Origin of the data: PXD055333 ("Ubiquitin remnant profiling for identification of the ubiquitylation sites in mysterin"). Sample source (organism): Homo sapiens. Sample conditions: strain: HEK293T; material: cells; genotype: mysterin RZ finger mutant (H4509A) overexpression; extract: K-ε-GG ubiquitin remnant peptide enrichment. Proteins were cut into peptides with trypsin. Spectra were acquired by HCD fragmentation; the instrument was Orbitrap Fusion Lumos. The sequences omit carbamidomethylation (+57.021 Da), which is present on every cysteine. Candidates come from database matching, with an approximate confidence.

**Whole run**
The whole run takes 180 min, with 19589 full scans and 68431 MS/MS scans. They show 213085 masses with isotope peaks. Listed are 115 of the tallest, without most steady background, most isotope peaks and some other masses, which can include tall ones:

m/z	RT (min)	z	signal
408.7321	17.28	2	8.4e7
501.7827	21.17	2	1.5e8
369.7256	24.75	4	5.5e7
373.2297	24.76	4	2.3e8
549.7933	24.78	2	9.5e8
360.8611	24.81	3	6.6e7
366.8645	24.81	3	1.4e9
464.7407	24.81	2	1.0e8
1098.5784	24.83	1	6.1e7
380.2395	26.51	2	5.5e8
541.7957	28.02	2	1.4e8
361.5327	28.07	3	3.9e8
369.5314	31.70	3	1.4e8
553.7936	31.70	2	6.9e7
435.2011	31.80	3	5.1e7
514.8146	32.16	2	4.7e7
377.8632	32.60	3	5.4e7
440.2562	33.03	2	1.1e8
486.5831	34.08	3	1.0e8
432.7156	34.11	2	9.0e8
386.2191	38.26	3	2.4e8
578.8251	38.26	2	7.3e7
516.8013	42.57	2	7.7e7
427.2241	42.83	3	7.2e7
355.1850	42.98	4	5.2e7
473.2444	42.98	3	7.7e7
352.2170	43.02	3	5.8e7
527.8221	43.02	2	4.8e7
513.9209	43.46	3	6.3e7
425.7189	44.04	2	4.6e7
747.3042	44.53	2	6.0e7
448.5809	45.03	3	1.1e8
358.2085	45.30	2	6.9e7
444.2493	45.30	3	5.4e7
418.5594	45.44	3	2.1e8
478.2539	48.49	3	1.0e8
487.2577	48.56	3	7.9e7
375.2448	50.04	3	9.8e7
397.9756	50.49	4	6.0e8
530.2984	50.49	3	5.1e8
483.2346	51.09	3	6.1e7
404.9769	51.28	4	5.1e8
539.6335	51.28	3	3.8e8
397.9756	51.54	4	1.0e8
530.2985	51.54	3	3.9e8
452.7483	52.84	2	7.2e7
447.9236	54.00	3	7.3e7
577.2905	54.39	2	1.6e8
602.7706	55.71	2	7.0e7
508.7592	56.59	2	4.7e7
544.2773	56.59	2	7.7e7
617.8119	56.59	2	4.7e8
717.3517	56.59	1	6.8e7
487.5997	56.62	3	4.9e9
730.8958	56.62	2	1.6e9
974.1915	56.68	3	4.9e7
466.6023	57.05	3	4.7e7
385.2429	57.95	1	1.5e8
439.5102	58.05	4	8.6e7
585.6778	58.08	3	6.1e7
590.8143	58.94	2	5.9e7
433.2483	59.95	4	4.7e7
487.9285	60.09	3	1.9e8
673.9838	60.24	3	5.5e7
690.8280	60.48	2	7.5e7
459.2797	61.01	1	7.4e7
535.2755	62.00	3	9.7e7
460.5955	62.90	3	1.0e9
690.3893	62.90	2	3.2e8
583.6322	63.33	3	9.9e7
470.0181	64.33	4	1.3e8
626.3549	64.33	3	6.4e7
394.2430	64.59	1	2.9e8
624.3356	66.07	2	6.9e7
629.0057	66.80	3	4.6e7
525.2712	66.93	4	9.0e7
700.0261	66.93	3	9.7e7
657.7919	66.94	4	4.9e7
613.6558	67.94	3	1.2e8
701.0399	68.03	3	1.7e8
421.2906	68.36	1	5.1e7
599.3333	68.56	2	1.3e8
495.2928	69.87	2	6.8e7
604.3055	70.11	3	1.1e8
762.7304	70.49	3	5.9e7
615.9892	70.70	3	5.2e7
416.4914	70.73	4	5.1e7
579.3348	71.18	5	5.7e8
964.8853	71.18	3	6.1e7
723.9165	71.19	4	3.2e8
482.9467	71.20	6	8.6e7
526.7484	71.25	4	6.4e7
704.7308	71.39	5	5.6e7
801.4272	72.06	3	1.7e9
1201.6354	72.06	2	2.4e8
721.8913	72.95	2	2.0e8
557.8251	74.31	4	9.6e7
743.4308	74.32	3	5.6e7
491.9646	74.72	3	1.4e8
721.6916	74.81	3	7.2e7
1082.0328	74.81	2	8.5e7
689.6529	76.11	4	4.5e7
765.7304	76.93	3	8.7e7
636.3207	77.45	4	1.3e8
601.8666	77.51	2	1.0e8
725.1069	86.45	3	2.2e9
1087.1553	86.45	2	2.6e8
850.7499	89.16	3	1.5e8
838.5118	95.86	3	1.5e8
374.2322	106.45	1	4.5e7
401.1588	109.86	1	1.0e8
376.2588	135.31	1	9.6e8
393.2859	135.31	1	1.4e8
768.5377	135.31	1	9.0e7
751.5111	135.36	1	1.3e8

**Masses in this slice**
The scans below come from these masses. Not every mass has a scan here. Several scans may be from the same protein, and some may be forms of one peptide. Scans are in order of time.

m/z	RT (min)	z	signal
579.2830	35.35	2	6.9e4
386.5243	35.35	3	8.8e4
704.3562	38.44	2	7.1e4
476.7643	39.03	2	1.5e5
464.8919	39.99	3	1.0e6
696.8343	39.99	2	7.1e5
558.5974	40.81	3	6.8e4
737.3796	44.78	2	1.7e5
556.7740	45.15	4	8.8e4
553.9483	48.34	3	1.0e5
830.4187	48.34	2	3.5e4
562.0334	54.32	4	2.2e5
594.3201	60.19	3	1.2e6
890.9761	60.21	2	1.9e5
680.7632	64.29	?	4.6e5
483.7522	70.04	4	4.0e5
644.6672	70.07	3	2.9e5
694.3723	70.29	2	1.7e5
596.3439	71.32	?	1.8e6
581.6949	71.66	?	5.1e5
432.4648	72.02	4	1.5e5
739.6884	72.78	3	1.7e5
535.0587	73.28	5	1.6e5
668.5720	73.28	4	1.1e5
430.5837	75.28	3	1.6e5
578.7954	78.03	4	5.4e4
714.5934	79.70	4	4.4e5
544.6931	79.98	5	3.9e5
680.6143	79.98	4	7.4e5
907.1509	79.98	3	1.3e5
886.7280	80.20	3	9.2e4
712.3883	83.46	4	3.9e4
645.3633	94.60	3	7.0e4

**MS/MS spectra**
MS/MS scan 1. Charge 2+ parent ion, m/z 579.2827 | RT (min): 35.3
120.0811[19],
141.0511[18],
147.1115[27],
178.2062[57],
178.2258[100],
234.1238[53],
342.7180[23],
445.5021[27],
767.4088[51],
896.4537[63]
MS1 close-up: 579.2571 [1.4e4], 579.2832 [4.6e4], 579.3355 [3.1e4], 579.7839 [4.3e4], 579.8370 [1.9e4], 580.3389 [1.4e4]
Ion assignments:
y7 896.45
a2 234.12
y6 767.41
y1 147.11
immonium F 120.08
Peptide: NFESGK(+114.04)AYK (0.85); or another sequence or form (0.15)
Protein: Synaptosomal-associated protein 23 (SNAP23, O00161)

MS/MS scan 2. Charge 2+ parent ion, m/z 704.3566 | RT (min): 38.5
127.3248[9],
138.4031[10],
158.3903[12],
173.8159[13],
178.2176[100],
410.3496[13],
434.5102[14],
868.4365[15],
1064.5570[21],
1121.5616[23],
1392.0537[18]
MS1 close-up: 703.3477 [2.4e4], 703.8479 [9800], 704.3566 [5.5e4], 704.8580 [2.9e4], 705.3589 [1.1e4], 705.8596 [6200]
Ion assignments:
y9 1121.56
y8 1064.56
y6 868.44
Peptide: ASQGPVYK(+114.04)GVCK (0.80); or ASQGPVYKGVCK(+114.04) (0.10)
Protein: Calcium-regulated heat-stable protein 1 (CARHSP1, Q9Y2V2)

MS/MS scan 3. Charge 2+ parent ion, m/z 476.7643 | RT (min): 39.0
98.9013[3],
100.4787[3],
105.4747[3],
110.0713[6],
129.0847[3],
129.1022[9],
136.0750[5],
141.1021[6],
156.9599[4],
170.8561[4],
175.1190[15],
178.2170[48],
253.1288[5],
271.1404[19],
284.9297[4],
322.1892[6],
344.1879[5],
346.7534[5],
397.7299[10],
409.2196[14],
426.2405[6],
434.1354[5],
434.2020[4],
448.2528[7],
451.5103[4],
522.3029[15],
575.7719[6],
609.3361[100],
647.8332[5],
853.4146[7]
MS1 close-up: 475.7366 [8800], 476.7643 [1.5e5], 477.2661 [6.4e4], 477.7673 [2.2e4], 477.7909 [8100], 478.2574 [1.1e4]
Ion assignments:
y5 609.34
y4 522.30
y1 175.12
y3 409.22
y2 322.19
y6 2+ 426.24
Peptide: TK(+114.04)SLSFR (0.99)
Protein: Eukaryotic translation initiation factor 3 subunit E (EIF3E, P60228)

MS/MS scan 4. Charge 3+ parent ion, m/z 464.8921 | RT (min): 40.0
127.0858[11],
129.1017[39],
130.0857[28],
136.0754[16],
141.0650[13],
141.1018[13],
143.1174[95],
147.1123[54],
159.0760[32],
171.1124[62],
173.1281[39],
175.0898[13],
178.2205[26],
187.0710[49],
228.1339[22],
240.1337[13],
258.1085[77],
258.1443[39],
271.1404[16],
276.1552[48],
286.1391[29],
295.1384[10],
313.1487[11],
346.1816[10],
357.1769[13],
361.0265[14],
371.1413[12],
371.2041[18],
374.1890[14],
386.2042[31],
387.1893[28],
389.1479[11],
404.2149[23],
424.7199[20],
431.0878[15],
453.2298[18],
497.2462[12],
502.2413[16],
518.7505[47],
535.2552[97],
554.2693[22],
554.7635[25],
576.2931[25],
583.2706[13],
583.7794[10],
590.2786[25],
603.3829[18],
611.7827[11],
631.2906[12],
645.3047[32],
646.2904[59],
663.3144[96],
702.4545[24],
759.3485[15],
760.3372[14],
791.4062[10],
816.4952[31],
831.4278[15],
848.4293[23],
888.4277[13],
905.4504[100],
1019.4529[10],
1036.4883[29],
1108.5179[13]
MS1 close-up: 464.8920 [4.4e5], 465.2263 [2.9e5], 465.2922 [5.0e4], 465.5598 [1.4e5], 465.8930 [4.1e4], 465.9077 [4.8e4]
Ion assignments:
y6 905.45
y4 535.26
y5 663.31
a2 143.12
internal QE 258.11
b2 171.11
y5-NH3 646.29
y1 147.11
internal AD 187.07
y2 276.16
y7 2+ 518.75
y1-H2O 129.10
a3 258.14
internal AD-CO 159.08
y5-H2O 645.30
y3-H2O 386.20
y7 1036.49
b3 286.14
y3-NH3 387.19
y1-NH3 130.09
y3 404.21
y8 2+ 554.27
internal K(+114.04)Q 371.20
y6 2+ 453.23
internal MK(+114.04)Q 502.24
internal MK(+114.04) 374.19
y6-NH3 888.43
b4 357.18
internal MQE-H2O 371.14
internal MQE 389.15
y9 2+ 611.78
Peptide: VADAMK(+114.04)QMQEK (0.99)
Protein: Synaptic vesicle membrane protein VAT-1 homolog (VAT1, Q99536)

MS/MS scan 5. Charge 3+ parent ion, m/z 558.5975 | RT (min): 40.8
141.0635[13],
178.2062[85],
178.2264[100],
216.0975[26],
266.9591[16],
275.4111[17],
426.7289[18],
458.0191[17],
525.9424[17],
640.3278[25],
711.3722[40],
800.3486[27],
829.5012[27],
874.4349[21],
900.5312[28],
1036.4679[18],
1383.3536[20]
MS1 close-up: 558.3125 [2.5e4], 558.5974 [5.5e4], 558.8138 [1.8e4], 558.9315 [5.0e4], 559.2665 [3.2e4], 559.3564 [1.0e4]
Ion assignments:
y6 711.37
b8 800.35
y5 640.33
y7 874.43
Peptide: GK(+114.04)ADGGAEYATYQTK (0.60); or another sequence or form (0.40)
Protein: Isoform B of Membrane cofactor protein (CD46, P15529-2) (or a close relative), if the peptide is right

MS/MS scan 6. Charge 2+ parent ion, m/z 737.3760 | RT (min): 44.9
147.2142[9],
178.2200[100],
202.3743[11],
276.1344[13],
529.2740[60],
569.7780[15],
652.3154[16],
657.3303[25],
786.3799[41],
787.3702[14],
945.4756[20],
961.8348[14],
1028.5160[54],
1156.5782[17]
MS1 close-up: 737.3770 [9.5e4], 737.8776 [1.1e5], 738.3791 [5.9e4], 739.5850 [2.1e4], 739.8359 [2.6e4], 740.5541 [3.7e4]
Ion assignments:
y5 529.27
y8 1028.52
y7 786.38
y6 657.33
b7 945.48
y9 1156.58
y10 2+ 652.32
y9-H2O 2+ 569.78
internal FQ 276.13
Peptide: GLFQK(+114.04)EQPAGER (0.99)
Protein: Transmembrane 7 superfamily member 3 (TM7SF3, Q9NS93)

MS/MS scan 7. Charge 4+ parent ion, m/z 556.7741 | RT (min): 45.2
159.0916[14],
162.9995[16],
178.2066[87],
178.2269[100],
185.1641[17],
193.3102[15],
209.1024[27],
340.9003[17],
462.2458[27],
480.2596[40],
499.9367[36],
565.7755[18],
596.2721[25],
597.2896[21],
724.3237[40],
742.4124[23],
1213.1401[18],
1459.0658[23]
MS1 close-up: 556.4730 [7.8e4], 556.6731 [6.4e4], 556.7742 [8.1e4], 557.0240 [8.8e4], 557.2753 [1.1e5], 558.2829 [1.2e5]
Ion assignments:
y5 724.32
b5 480.26
b5-H2O 462.25
b2 209.10
y4 596.27
Peptide: HAALSLSK(+114.04)EHNPTQYEER (0.60); or another sequence or form (0.40)
Protein: Integrin-linked kinase-associated serine/threonine phosphatase 2C (ILKAP, Q9H0C8), if the peptide is right

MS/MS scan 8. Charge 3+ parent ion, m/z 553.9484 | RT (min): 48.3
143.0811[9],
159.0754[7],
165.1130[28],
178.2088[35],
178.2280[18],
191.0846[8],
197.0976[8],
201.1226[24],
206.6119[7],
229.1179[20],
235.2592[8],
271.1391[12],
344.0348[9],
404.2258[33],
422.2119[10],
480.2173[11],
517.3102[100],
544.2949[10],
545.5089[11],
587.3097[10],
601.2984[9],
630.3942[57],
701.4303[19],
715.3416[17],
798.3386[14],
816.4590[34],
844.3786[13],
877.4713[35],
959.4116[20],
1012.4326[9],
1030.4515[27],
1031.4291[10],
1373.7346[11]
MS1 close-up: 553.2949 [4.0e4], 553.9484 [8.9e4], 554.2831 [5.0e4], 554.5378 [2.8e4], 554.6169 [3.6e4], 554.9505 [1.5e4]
Ion assignments:
y4 517.31
y5 630.39
y7 816.46
y3 404.23
b10 1030.45
b9 959.41
y6 701.43
b7 715.34
b8 844.38
b10-H2O 1012.43
b5 601.30
Peptide: AK(+114.04)TDAGGEDAILQTR (0.99)
Protein: Ubiquitin-like-conjugating enzyme ATG3 (ATG3, Q9NT62)

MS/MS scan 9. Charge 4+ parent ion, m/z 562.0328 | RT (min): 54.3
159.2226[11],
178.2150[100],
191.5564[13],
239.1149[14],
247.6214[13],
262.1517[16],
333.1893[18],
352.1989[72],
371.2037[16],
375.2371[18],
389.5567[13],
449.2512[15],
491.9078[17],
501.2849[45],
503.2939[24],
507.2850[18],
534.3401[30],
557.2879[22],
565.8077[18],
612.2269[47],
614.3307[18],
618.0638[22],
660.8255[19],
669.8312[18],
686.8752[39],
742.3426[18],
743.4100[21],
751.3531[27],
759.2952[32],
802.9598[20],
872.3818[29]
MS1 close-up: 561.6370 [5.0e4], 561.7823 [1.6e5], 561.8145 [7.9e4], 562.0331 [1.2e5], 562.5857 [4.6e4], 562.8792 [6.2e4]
Ion assignments:
b5 612.23
y4 501.28
y11 2+ 686.88
b6 759.30
b7 872.38
b13 2+ 751.35
precursor-H2O 4+ 557.29
b13-H2O 2+ 742.34
y2 333.19
b2 239.11
Peptide: HTDEEFLKQASSQK(+114.04)PAWK picked at isotope +1 (0.50); or HTDEEFLK(+114.04)QASSQKPAWK picked at isotope +1 (0.40)
Protein: Integrin-linked kinase-associated serine/threonine phosphatase 2C (ILKAP, Q9H0C8)

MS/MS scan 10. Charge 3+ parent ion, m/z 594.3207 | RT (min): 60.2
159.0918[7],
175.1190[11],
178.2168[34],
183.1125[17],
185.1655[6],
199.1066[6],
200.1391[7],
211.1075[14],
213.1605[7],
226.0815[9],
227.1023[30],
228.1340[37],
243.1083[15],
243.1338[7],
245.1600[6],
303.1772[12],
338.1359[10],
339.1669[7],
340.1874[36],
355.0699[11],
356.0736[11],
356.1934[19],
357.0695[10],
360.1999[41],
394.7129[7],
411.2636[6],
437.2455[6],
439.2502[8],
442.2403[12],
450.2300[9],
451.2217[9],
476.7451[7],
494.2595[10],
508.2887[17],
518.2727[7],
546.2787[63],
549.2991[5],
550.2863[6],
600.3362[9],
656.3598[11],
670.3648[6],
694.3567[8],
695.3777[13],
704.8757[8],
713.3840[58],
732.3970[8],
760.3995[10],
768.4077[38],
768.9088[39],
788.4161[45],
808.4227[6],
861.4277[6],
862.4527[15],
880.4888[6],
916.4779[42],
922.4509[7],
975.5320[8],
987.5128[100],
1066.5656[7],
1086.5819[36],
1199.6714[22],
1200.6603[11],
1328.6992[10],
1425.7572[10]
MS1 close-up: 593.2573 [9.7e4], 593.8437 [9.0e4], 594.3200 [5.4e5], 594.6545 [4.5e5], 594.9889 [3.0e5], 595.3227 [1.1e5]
Ion assignments:
y7 987.51
y4 546.28
y11 2+ 713.38
y5 788.42
y6 916.48
y3 360.20
y12-H2O 2+ isotope 768.91
y12-H2O 2+ 768.41
b2 228.13
y8 1086.58
internal PEL 340.19
internal PE 227.10
y9 1199.67
b3 356.19
internal NQ 243.11
b2-NH3 211.11
b6 695.38
y2 303.18
internal AQK(+114.04) 442.24
y1 175.12
y10 1328.70
y11 1425.76
y7 2+ 494.26
y9 2+ 600.34
y6-NH3 2+ 450.23
y11-NH3 2+ 704.88
b9-H2O 975.53
y5 2+ 394.71
internal LV 213.16
b3-NH3 339.17
a2 200.14
immonium W 159.09
internal EL 243.13
internal LV-CO 185.17
internal PE-CO 199.11
Peptide: LNQPELVAQK(+114.04)WGQR (0.99)
Protein: GA-binding protein alpha chain (GABPA, Q06546)

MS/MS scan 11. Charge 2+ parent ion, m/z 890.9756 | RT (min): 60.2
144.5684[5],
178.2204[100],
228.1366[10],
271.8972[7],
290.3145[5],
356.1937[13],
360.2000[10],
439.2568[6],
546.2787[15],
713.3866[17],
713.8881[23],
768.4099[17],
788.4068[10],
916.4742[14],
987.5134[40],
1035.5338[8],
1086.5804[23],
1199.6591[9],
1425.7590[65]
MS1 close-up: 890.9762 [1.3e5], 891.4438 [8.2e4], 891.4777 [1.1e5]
Same neutral mass as scan 10, in a different charge state and at about the same time. Recurring here: that scan's y3, y4, y6, y7, y8, y9, y11 and y11 2+.
Ion assignments:
y11 1425.76
y7 987.51
y8 1086.58
y11 2+ isotope 713.89
y12-H2O 2+ 768.41
y11 2+ 713.39
y4 546.28
y6 916.47
b3 356.19
y3 360.20
b2 228.14
y9 1199.66
internal PELV 439.26
Peptide: LNQPELVAQK(+114.04)WGQR (0.99)
Protein: GA-binding protein alpha chain (GABPA, Q06546)

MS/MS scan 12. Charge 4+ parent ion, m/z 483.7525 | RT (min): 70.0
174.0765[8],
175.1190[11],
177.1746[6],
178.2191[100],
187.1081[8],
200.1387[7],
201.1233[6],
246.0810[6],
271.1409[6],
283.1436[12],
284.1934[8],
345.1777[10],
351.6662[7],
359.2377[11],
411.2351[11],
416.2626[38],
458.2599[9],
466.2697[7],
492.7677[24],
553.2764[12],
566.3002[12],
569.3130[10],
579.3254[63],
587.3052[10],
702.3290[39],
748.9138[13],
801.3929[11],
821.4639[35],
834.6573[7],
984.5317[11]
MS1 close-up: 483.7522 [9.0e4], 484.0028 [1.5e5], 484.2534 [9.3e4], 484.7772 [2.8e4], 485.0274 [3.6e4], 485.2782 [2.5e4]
Ion assignments:
y5 579.33
b6 702.33
y4 416.26
y6 821.46
y7 2+ 492.77
internal FYK(+114.04) 553.28
y8 2+ 566.30
b7 801.39
y3 359.24
y1 175.12
y7 984.53
y6 2+ 411.24
b3 345.18
b5 587.31
b4 458.26
b6 2+ 351.67
Peptide: TKDIEDVFYK(+114.04)YGAIR (0.99)
Protein: Serine/arginine-rich splicing factor 1 (SRSF1, Q07955)

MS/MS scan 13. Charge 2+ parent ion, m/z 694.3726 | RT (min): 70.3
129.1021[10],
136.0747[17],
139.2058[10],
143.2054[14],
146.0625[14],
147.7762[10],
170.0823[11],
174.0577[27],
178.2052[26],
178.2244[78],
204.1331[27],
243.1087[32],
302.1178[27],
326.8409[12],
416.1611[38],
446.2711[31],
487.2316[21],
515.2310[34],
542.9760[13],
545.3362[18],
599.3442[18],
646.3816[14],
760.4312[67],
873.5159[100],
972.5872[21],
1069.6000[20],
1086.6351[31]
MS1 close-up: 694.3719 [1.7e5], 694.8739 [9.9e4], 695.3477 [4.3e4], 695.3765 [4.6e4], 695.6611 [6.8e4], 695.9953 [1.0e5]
Ion assignments:
y7 873.52
y6 760.43
b3 416.16
b4 515.23
internal QN 243.11
y3 446.27
y9 1086.64
b1 174.06
y2 204.13
b2 302.12
y8 972.59
a4 487.23
y9-NH3 1069.60
y10-NH3 2+ 599.34
y4 545.34
y5 646.38
a1 146.06
y1-H2O 129.10
Peptide: (+42.01)-MQNVINTVK(+114.04)GK (0.99)
Protein: Ubiquitin-like-conjugating enzyme ATG3 (ATG3, Q9NT62)

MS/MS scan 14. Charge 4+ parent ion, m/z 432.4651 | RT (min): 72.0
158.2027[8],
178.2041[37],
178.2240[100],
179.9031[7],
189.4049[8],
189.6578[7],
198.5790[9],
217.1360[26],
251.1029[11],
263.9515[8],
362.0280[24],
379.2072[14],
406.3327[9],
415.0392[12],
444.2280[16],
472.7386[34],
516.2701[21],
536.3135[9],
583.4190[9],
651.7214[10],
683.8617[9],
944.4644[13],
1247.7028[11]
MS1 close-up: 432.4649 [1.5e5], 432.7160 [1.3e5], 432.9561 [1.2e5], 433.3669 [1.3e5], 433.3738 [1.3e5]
Ion assignments:
y7 2+ 472.74
a2 217.14
y4 516.27
y3 379.21
y7 944.46
Peptide: MLFDYLADK(+114.04)HGFR (0.90)
Protein: Eukaryotic translation initiation factor 3 subunit E (EIF3E, P60228)

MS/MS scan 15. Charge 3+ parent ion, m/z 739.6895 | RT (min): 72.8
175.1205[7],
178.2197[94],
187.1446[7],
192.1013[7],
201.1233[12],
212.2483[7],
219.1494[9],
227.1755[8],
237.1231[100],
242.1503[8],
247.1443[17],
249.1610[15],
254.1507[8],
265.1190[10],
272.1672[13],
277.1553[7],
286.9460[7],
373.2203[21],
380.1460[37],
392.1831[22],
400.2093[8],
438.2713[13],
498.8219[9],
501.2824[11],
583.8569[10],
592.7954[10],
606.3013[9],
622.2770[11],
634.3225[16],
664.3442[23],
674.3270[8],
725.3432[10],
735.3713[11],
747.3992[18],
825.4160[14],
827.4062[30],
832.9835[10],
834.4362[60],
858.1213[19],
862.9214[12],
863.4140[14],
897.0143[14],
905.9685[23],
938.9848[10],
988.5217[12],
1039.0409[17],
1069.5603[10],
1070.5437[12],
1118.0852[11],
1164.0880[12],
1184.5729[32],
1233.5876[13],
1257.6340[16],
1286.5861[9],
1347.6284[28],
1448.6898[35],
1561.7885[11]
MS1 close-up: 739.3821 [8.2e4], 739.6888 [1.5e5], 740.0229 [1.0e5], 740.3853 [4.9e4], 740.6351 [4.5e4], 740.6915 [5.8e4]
Ion assignments:
a2 237.12
b3 380.15
y10 1448.69
y8 1184.57
y6 827.41
y9 1347.63
y5 664.34
internal YDL 392.18
y3 373.22
y2 272.17
y12 2+ 862.92
y11 1561.79
y4 501.28
y7 1069.56
b2 265.12
y8 2+ 592.80
y9 2+ 674.33
y1 175.12
Peptide: TYDLYITYDK(+114.04)YYQTPR (0.99)
Protein: Ubiquitin-like-conjugating enzyme ATG3 (ATG3, Q9NT62)

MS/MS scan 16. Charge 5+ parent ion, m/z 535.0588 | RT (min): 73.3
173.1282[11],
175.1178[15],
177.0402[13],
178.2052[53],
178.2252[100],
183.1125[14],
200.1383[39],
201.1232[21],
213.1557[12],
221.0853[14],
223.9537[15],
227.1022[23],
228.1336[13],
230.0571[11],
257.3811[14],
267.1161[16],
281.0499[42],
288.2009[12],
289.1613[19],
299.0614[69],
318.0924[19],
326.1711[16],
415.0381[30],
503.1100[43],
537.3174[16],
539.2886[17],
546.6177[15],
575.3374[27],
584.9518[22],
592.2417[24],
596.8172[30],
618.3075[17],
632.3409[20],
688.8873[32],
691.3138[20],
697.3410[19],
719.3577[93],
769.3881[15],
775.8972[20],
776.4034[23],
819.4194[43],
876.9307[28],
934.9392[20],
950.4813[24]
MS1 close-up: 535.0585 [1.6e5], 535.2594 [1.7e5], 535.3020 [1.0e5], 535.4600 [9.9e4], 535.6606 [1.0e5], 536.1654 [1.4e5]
Ion assignments:
y10 2+ 719.36
y12 2+ 819.42
y8 2+ 596.82
y13 2+ 876.93
b5 592.24
y7 950.48
y11 2+ isotope 776.40
y13 3+ 584.95
y11 2+ 775.90
b6 691.31
internal DDS 318.09
internal PEV 326.17
y4 537.32
a2 267.12
y1 175.12
y18 3+ 769.39
y12 3+ 546.62
Peptide: YMAPEVLDDSINMK(+114.04)HFESFKR (0.99)
Protein: TGF-beta receptor type-1 (TGFBR1, P36897)

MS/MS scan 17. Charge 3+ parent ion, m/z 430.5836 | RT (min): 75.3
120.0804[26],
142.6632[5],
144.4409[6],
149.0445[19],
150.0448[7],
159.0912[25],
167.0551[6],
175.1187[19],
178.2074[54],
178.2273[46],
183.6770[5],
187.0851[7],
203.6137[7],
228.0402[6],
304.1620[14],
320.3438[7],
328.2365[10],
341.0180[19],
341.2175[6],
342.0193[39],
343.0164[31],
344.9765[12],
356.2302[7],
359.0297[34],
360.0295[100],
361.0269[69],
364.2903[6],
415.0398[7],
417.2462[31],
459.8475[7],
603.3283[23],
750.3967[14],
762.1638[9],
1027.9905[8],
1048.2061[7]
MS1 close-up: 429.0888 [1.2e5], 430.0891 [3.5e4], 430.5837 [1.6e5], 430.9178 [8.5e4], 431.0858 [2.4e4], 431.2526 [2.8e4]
Ion assignments:
y3 417.25
immonium F 120.08
immonium W 159.09
y4 603.33
y1 175.12
y5 750.40
y2 304.16
a2 328.24
b2 356.23
Peptide: K(+114.04)LIAFWLER (0.99)
Protein: Motile sperm domain-containing protein 2 (MOSPD2, Q8NHP6)

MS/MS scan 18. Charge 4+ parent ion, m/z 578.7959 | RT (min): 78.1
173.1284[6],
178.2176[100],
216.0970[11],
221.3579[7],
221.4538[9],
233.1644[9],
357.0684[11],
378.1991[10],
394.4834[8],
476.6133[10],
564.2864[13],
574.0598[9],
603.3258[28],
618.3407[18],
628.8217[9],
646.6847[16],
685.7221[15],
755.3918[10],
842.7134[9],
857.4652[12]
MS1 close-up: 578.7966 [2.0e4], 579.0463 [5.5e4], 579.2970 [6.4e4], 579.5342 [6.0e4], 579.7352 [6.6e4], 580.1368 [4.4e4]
Ion assignments:
y10 2+ 564.29
b2 216.10
y6 2+ 378.20
y6 755.39
Peptide: SQCPPIK(+114.04)FISADVHGIWSR (0.60); or another sequence or form (0.40)
Protein: Ubiquitin-like modifier-activating enzyme 6 (UBA6, A0AVT1), if the peptide is right

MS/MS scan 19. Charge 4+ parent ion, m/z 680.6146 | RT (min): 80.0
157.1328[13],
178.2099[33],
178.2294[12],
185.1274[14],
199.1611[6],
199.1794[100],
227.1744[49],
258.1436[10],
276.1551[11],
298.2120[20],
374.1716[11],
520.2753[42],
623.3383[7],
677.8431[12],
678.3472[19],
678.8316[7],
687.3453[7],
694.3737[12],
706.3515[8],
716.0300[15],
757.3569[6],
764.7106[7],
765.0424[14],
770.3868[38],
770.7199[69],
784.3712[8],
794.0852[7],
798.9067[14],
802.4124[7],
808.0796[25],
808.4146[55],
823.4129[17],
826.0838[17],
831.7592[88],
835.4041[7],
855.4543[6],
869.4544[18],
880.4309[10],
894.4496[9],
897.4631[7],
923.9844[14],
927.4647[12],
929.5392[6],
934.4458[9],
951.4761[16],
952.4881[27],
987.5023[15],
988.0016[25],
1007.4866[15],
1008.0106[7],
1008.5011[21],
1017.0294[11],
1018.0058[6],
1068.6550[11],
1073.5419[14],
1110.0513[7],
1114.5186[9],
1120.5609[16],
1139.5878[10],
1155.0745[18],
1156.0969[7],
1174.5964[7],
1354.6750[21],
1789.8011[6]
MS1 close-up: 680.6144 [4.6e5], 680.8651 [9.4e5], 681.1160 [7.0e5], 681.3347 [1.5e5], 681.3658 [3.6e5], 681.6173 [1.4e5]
Ion assignments:
a2 199.18
y20 3+ 831.76
y18 3+ isotope 770.72
y19 3+ isotope 808.41
b2 227.17
y4 520.28
y18 3+ 770.39
y15 2+ 952.49
y19 3+ 808.08
y11 1354.68
b3 298.21
y11 2+ isotope 678.35
y18 2+ 1155.07
y21 3+ 869.45
y9 1120.56
y8 1007.49
y17 3+ 716.03
y12 2+ 798.91
y14 2+ 923.98
y17 2+ 1073.54
internal LA 185.13
internal LA-CO 157.13
y11 2+ 677.84
y2 276.16
internal PFE 374.17
y2-H2O 258.14
y5 706.35
y16-NH3 2+ 1008.01
y13 2+ 855.45
Peptide: LLALYNQGHIK(+114.04)PHIDSVWPFEK (0.99)
Protein: Synaptic vesicle membrane protein VAT-1 homolog (VAT1, Q99536)

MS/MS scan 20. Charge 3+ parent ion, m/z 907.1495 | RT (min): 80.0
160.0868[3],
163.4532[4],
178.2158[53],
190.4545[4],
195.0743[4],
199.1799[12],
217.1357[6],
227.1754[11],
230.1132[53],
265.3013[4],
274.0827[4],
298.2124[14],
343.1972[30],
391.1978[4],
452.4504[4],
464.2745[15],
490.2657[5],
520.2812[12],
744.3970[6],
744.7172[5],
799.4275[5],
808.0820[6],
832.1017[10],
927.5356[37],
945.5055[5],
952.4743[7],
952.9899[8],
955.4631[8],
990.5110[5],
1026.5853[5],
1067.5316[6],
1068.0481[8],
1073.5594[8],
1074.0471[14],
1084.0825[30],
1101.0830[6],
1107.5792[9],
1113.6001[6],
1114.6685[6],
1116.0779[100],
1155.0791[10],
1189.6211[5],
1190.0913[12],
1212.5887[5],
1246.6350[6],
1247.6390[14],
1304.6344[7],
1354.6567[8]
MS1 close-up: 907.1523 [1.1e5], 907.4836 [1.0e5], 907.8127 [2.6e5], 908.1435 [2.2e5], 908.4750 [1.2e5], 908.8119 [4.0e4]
Ion assignments:
b3 298.21
a2 199.18
b2 227.18
y18 2+ 1155.08
y10-NH3 1354.66
y17 2+ 1073.56
y19 3+ 808.08
b7-NH3 799.43
Peptide: LLALYNQGHIKPHIDSVWPFEK(+114.04) (0.30); or LLALYNQGHIK(+114.04)PHIDSVWPFEK (0.25); or another sequence or form (0.45)
Protein: Synaptic vesicle membrane protein VAT-1 homolog (VAT1, Q99536), if the peptide is right

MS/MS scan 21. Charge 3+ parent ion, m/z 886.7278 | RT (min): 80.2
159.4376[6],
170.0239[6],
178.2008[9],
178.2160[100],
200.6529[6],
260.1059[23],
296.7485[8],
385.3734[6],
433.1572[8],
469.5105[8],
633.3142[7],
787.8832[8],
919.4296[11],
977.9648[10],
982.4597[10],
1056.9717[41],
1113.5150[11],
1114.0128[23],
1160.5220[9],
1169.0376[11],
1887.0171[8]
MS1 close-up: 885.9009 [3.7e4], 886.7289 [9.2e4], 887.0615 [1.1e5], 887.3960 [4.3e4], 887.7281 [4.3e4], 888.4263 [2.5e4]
Ion assignments:
y16 2+ 1056.97
y17 2+ isotope 1114.01
y18-NH3 2+ 1169.04
y14 2+ 919.43
y17 2+ 1113.52
b3 433.16
Peptide: (+42.01)-MMQICDTYNQK(+114.04)HSLFNAMNR (0.60); or another sequence or form (0.40)
Protein: Mid1-interacting protein 1 (MID1IP1, Q9NPA3), if the peptide is right

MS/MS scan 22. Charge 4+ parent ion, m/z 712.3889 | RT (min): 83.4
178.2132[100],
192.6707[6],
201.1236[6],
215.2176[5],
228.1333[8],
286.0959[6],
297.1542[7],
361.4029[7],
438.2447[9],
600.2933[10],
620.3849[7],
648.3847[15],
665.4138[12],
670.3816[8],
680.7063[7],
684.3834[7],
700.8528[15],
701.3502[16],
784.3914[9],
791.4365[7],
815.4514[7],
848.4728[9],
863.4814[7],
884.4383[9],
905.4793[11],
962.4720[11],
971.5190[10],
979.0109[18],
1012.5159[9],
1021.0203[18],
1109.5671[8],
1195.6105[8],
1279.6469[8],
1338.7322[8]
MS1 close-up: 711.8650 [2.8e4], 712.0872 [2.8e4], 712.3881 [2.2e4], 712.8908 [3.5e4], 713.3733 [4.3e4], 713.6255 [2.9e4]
Ion assignments:
y17 2+ 979.01
b6 648.38
y16 2+ 905.48
b4 438.24
y12 1338.73
b20 3+ 815.45
a6 620.38
y7 791.44
y2-NH3 201.12
Peptide: RPPSPIK(+114.04)FDLNEPLHLSFLQNAAK (0.90)
Protein: Ubiquitin-like modifier-activating enzyme 6 (UBA6, A0AVT1)

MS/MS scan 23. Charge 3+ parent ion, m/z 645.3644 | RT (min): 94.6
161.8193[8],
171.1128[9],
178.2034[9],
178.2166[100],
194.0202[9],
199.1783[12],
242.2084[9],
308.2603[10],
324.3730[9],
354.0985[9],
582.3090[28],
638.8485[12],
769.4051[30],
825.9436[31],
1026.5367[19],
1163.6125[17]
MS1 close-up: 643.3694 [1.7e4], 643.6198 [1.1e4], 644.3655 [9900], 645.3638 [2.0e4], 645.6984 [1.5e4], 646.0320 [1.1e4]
Ion assignments:
y13 2+ 825.94
y12 2+ 769.41
y9 2+ 582.31
y8 1026.54
y9 1163.61
y10 2+ 638.85
b2 171.11
Peptide: GLLINFIHHNW(+3.99)PSLLR (0.35); or another sequence or form (0.65)
Protein: DNA topoisomerase 2-alpha (TOP2A, P11388), if the peptide is right

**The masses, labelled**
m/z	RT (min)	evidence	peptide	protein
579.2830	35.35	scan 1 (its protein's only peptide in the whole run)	NFESGK(+114.04)AYK	SNAP23 (rests on one peptide)
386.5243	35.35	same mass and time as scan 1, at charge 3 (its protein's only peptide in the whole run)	NFESGK(+114.04)AYK	SNAP23 (rests on one peptide)
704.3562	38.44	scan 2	ASQGPVYK(+114.04)GVCK (site uncertain)	CARHSP1
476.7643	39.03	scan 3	TK(+114.04)SLSFR	EIF3E
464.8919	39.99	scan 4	VADAMK(+114.04)QMQEK	VAT1
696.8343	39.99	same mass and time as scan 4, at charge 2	VADAMK(+114.04)QMQEK	VAT1
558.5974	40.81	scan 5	GK(+114.04)ADGGAEYATYQTK (uncertain)	CD46 (or a close relative), if the peptide is right
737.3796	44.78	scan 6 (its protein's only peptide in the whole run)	GLFQK(+114.04)EQPAGER	TM7SF3 (rests on one peptide)
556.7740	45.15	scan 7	HAALSLSK(+114.04)EHNPTQYEER (uncertain)	ILKAP, if the peptide is right
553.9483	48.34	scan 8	AK(+114.04)TDAGGEDAILQTR	ATG3
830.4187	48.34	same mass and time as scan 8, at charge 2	AK(+114.04)TDAGGEDAILQTR	ATG3
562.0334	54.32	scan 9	HTDEEFLKQASSQK(+114.04)PAWK picked at isotope +1 (site uncertain)	ILKAP
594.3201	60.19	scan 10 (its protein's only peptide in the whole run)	LNQPELVAQK(+114.04)WGQR	GABPA (rests on one peptide)
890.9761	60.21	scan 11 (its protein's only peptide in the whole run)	LNQPELVAQK(+114.04)WGQR	GABPA (rests on one peptide)
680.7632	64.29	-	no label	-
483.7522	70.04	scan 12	TKDIEDVFYK(+114.04)YGAIR	SRSF1
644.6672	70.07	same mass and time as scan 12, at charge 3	TKDIEDVFYK(+114.04)YGAIR	SRSF1
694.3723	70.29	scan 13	(+42.01)-MQNVINTVK(+114.04)GK	ATG3
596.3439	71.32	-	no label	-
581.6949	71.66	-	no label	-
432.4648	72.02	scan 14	MLFDYLADK(+114.04)HGFR	EIF3E
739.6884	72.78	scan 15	TYDLYITYDK(+114.04)YYQTPR	ATG3
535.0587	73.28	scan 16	YMAPEVLDDSINMK(+114.04)HFESFKR	TGFBR1
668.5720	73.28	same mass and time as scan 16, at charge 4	YMAPEVLDDSINMK(+114.04)HFESFKR	TGFBR1
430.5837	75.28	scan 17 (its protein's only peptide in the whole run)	K(+114.04)LIAFWLER	MOSPD2 (rests on one peptide)
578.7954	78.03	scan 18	SQCPPIK(+114.04)FISADVHGIWSR (uncertain)	UBA6, if the peptide is right
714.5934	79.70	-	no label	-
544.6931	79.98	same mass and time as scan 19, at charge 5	LLALYNQGHIK(+114.04)PHIDSVWPFEK	VAT1
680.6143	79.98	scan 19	LLALYNQGHIK(+114.04)PHIDSVWPFEK	VAT1
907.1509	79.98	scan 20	LLALYNQGHIKPHIDSVWPFEK(+114.04) (only a guess)	VAT1, if the peptide is right
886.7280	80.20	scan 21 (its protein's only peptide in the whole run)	(+42.01)-MMQICDTYNQK(+114.04)HSLFNAMNR (uncertain)	MID1IP1, if the peptide is right (rests on one peptide)
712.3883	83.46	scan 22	RPPSPIK(+114.04)FDLNEPLHLSFLQNAAK	UBA6
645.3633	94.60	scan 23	GLLINFIHHNW(+3.99)PSLLR (only a guess)	TOP2A, if the peptide is right

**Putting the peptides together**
- Scans 3 and 14: 2 peptides of Eukaryotic translation initiation factor 3 subunit E (EIF3E, P60228). These scans cover residues 112-124 and 408-414 of its 445 residues.
- Scans 4 and 19: 2 peptides of Synaptic vesicle membrane protein VAT-1 homolog (VAT1, Q99536). These scans cover residues 345-377 of its 393 residues. Scan 20 may belong here too.
- Scans 8, 13 and 15: 3 peptides of Ubiquitin-like-conjugating enzyme ATG3 (ATG3, Q9NT62). These scans cover residues 1-11 and 184-214 of its 314 residues.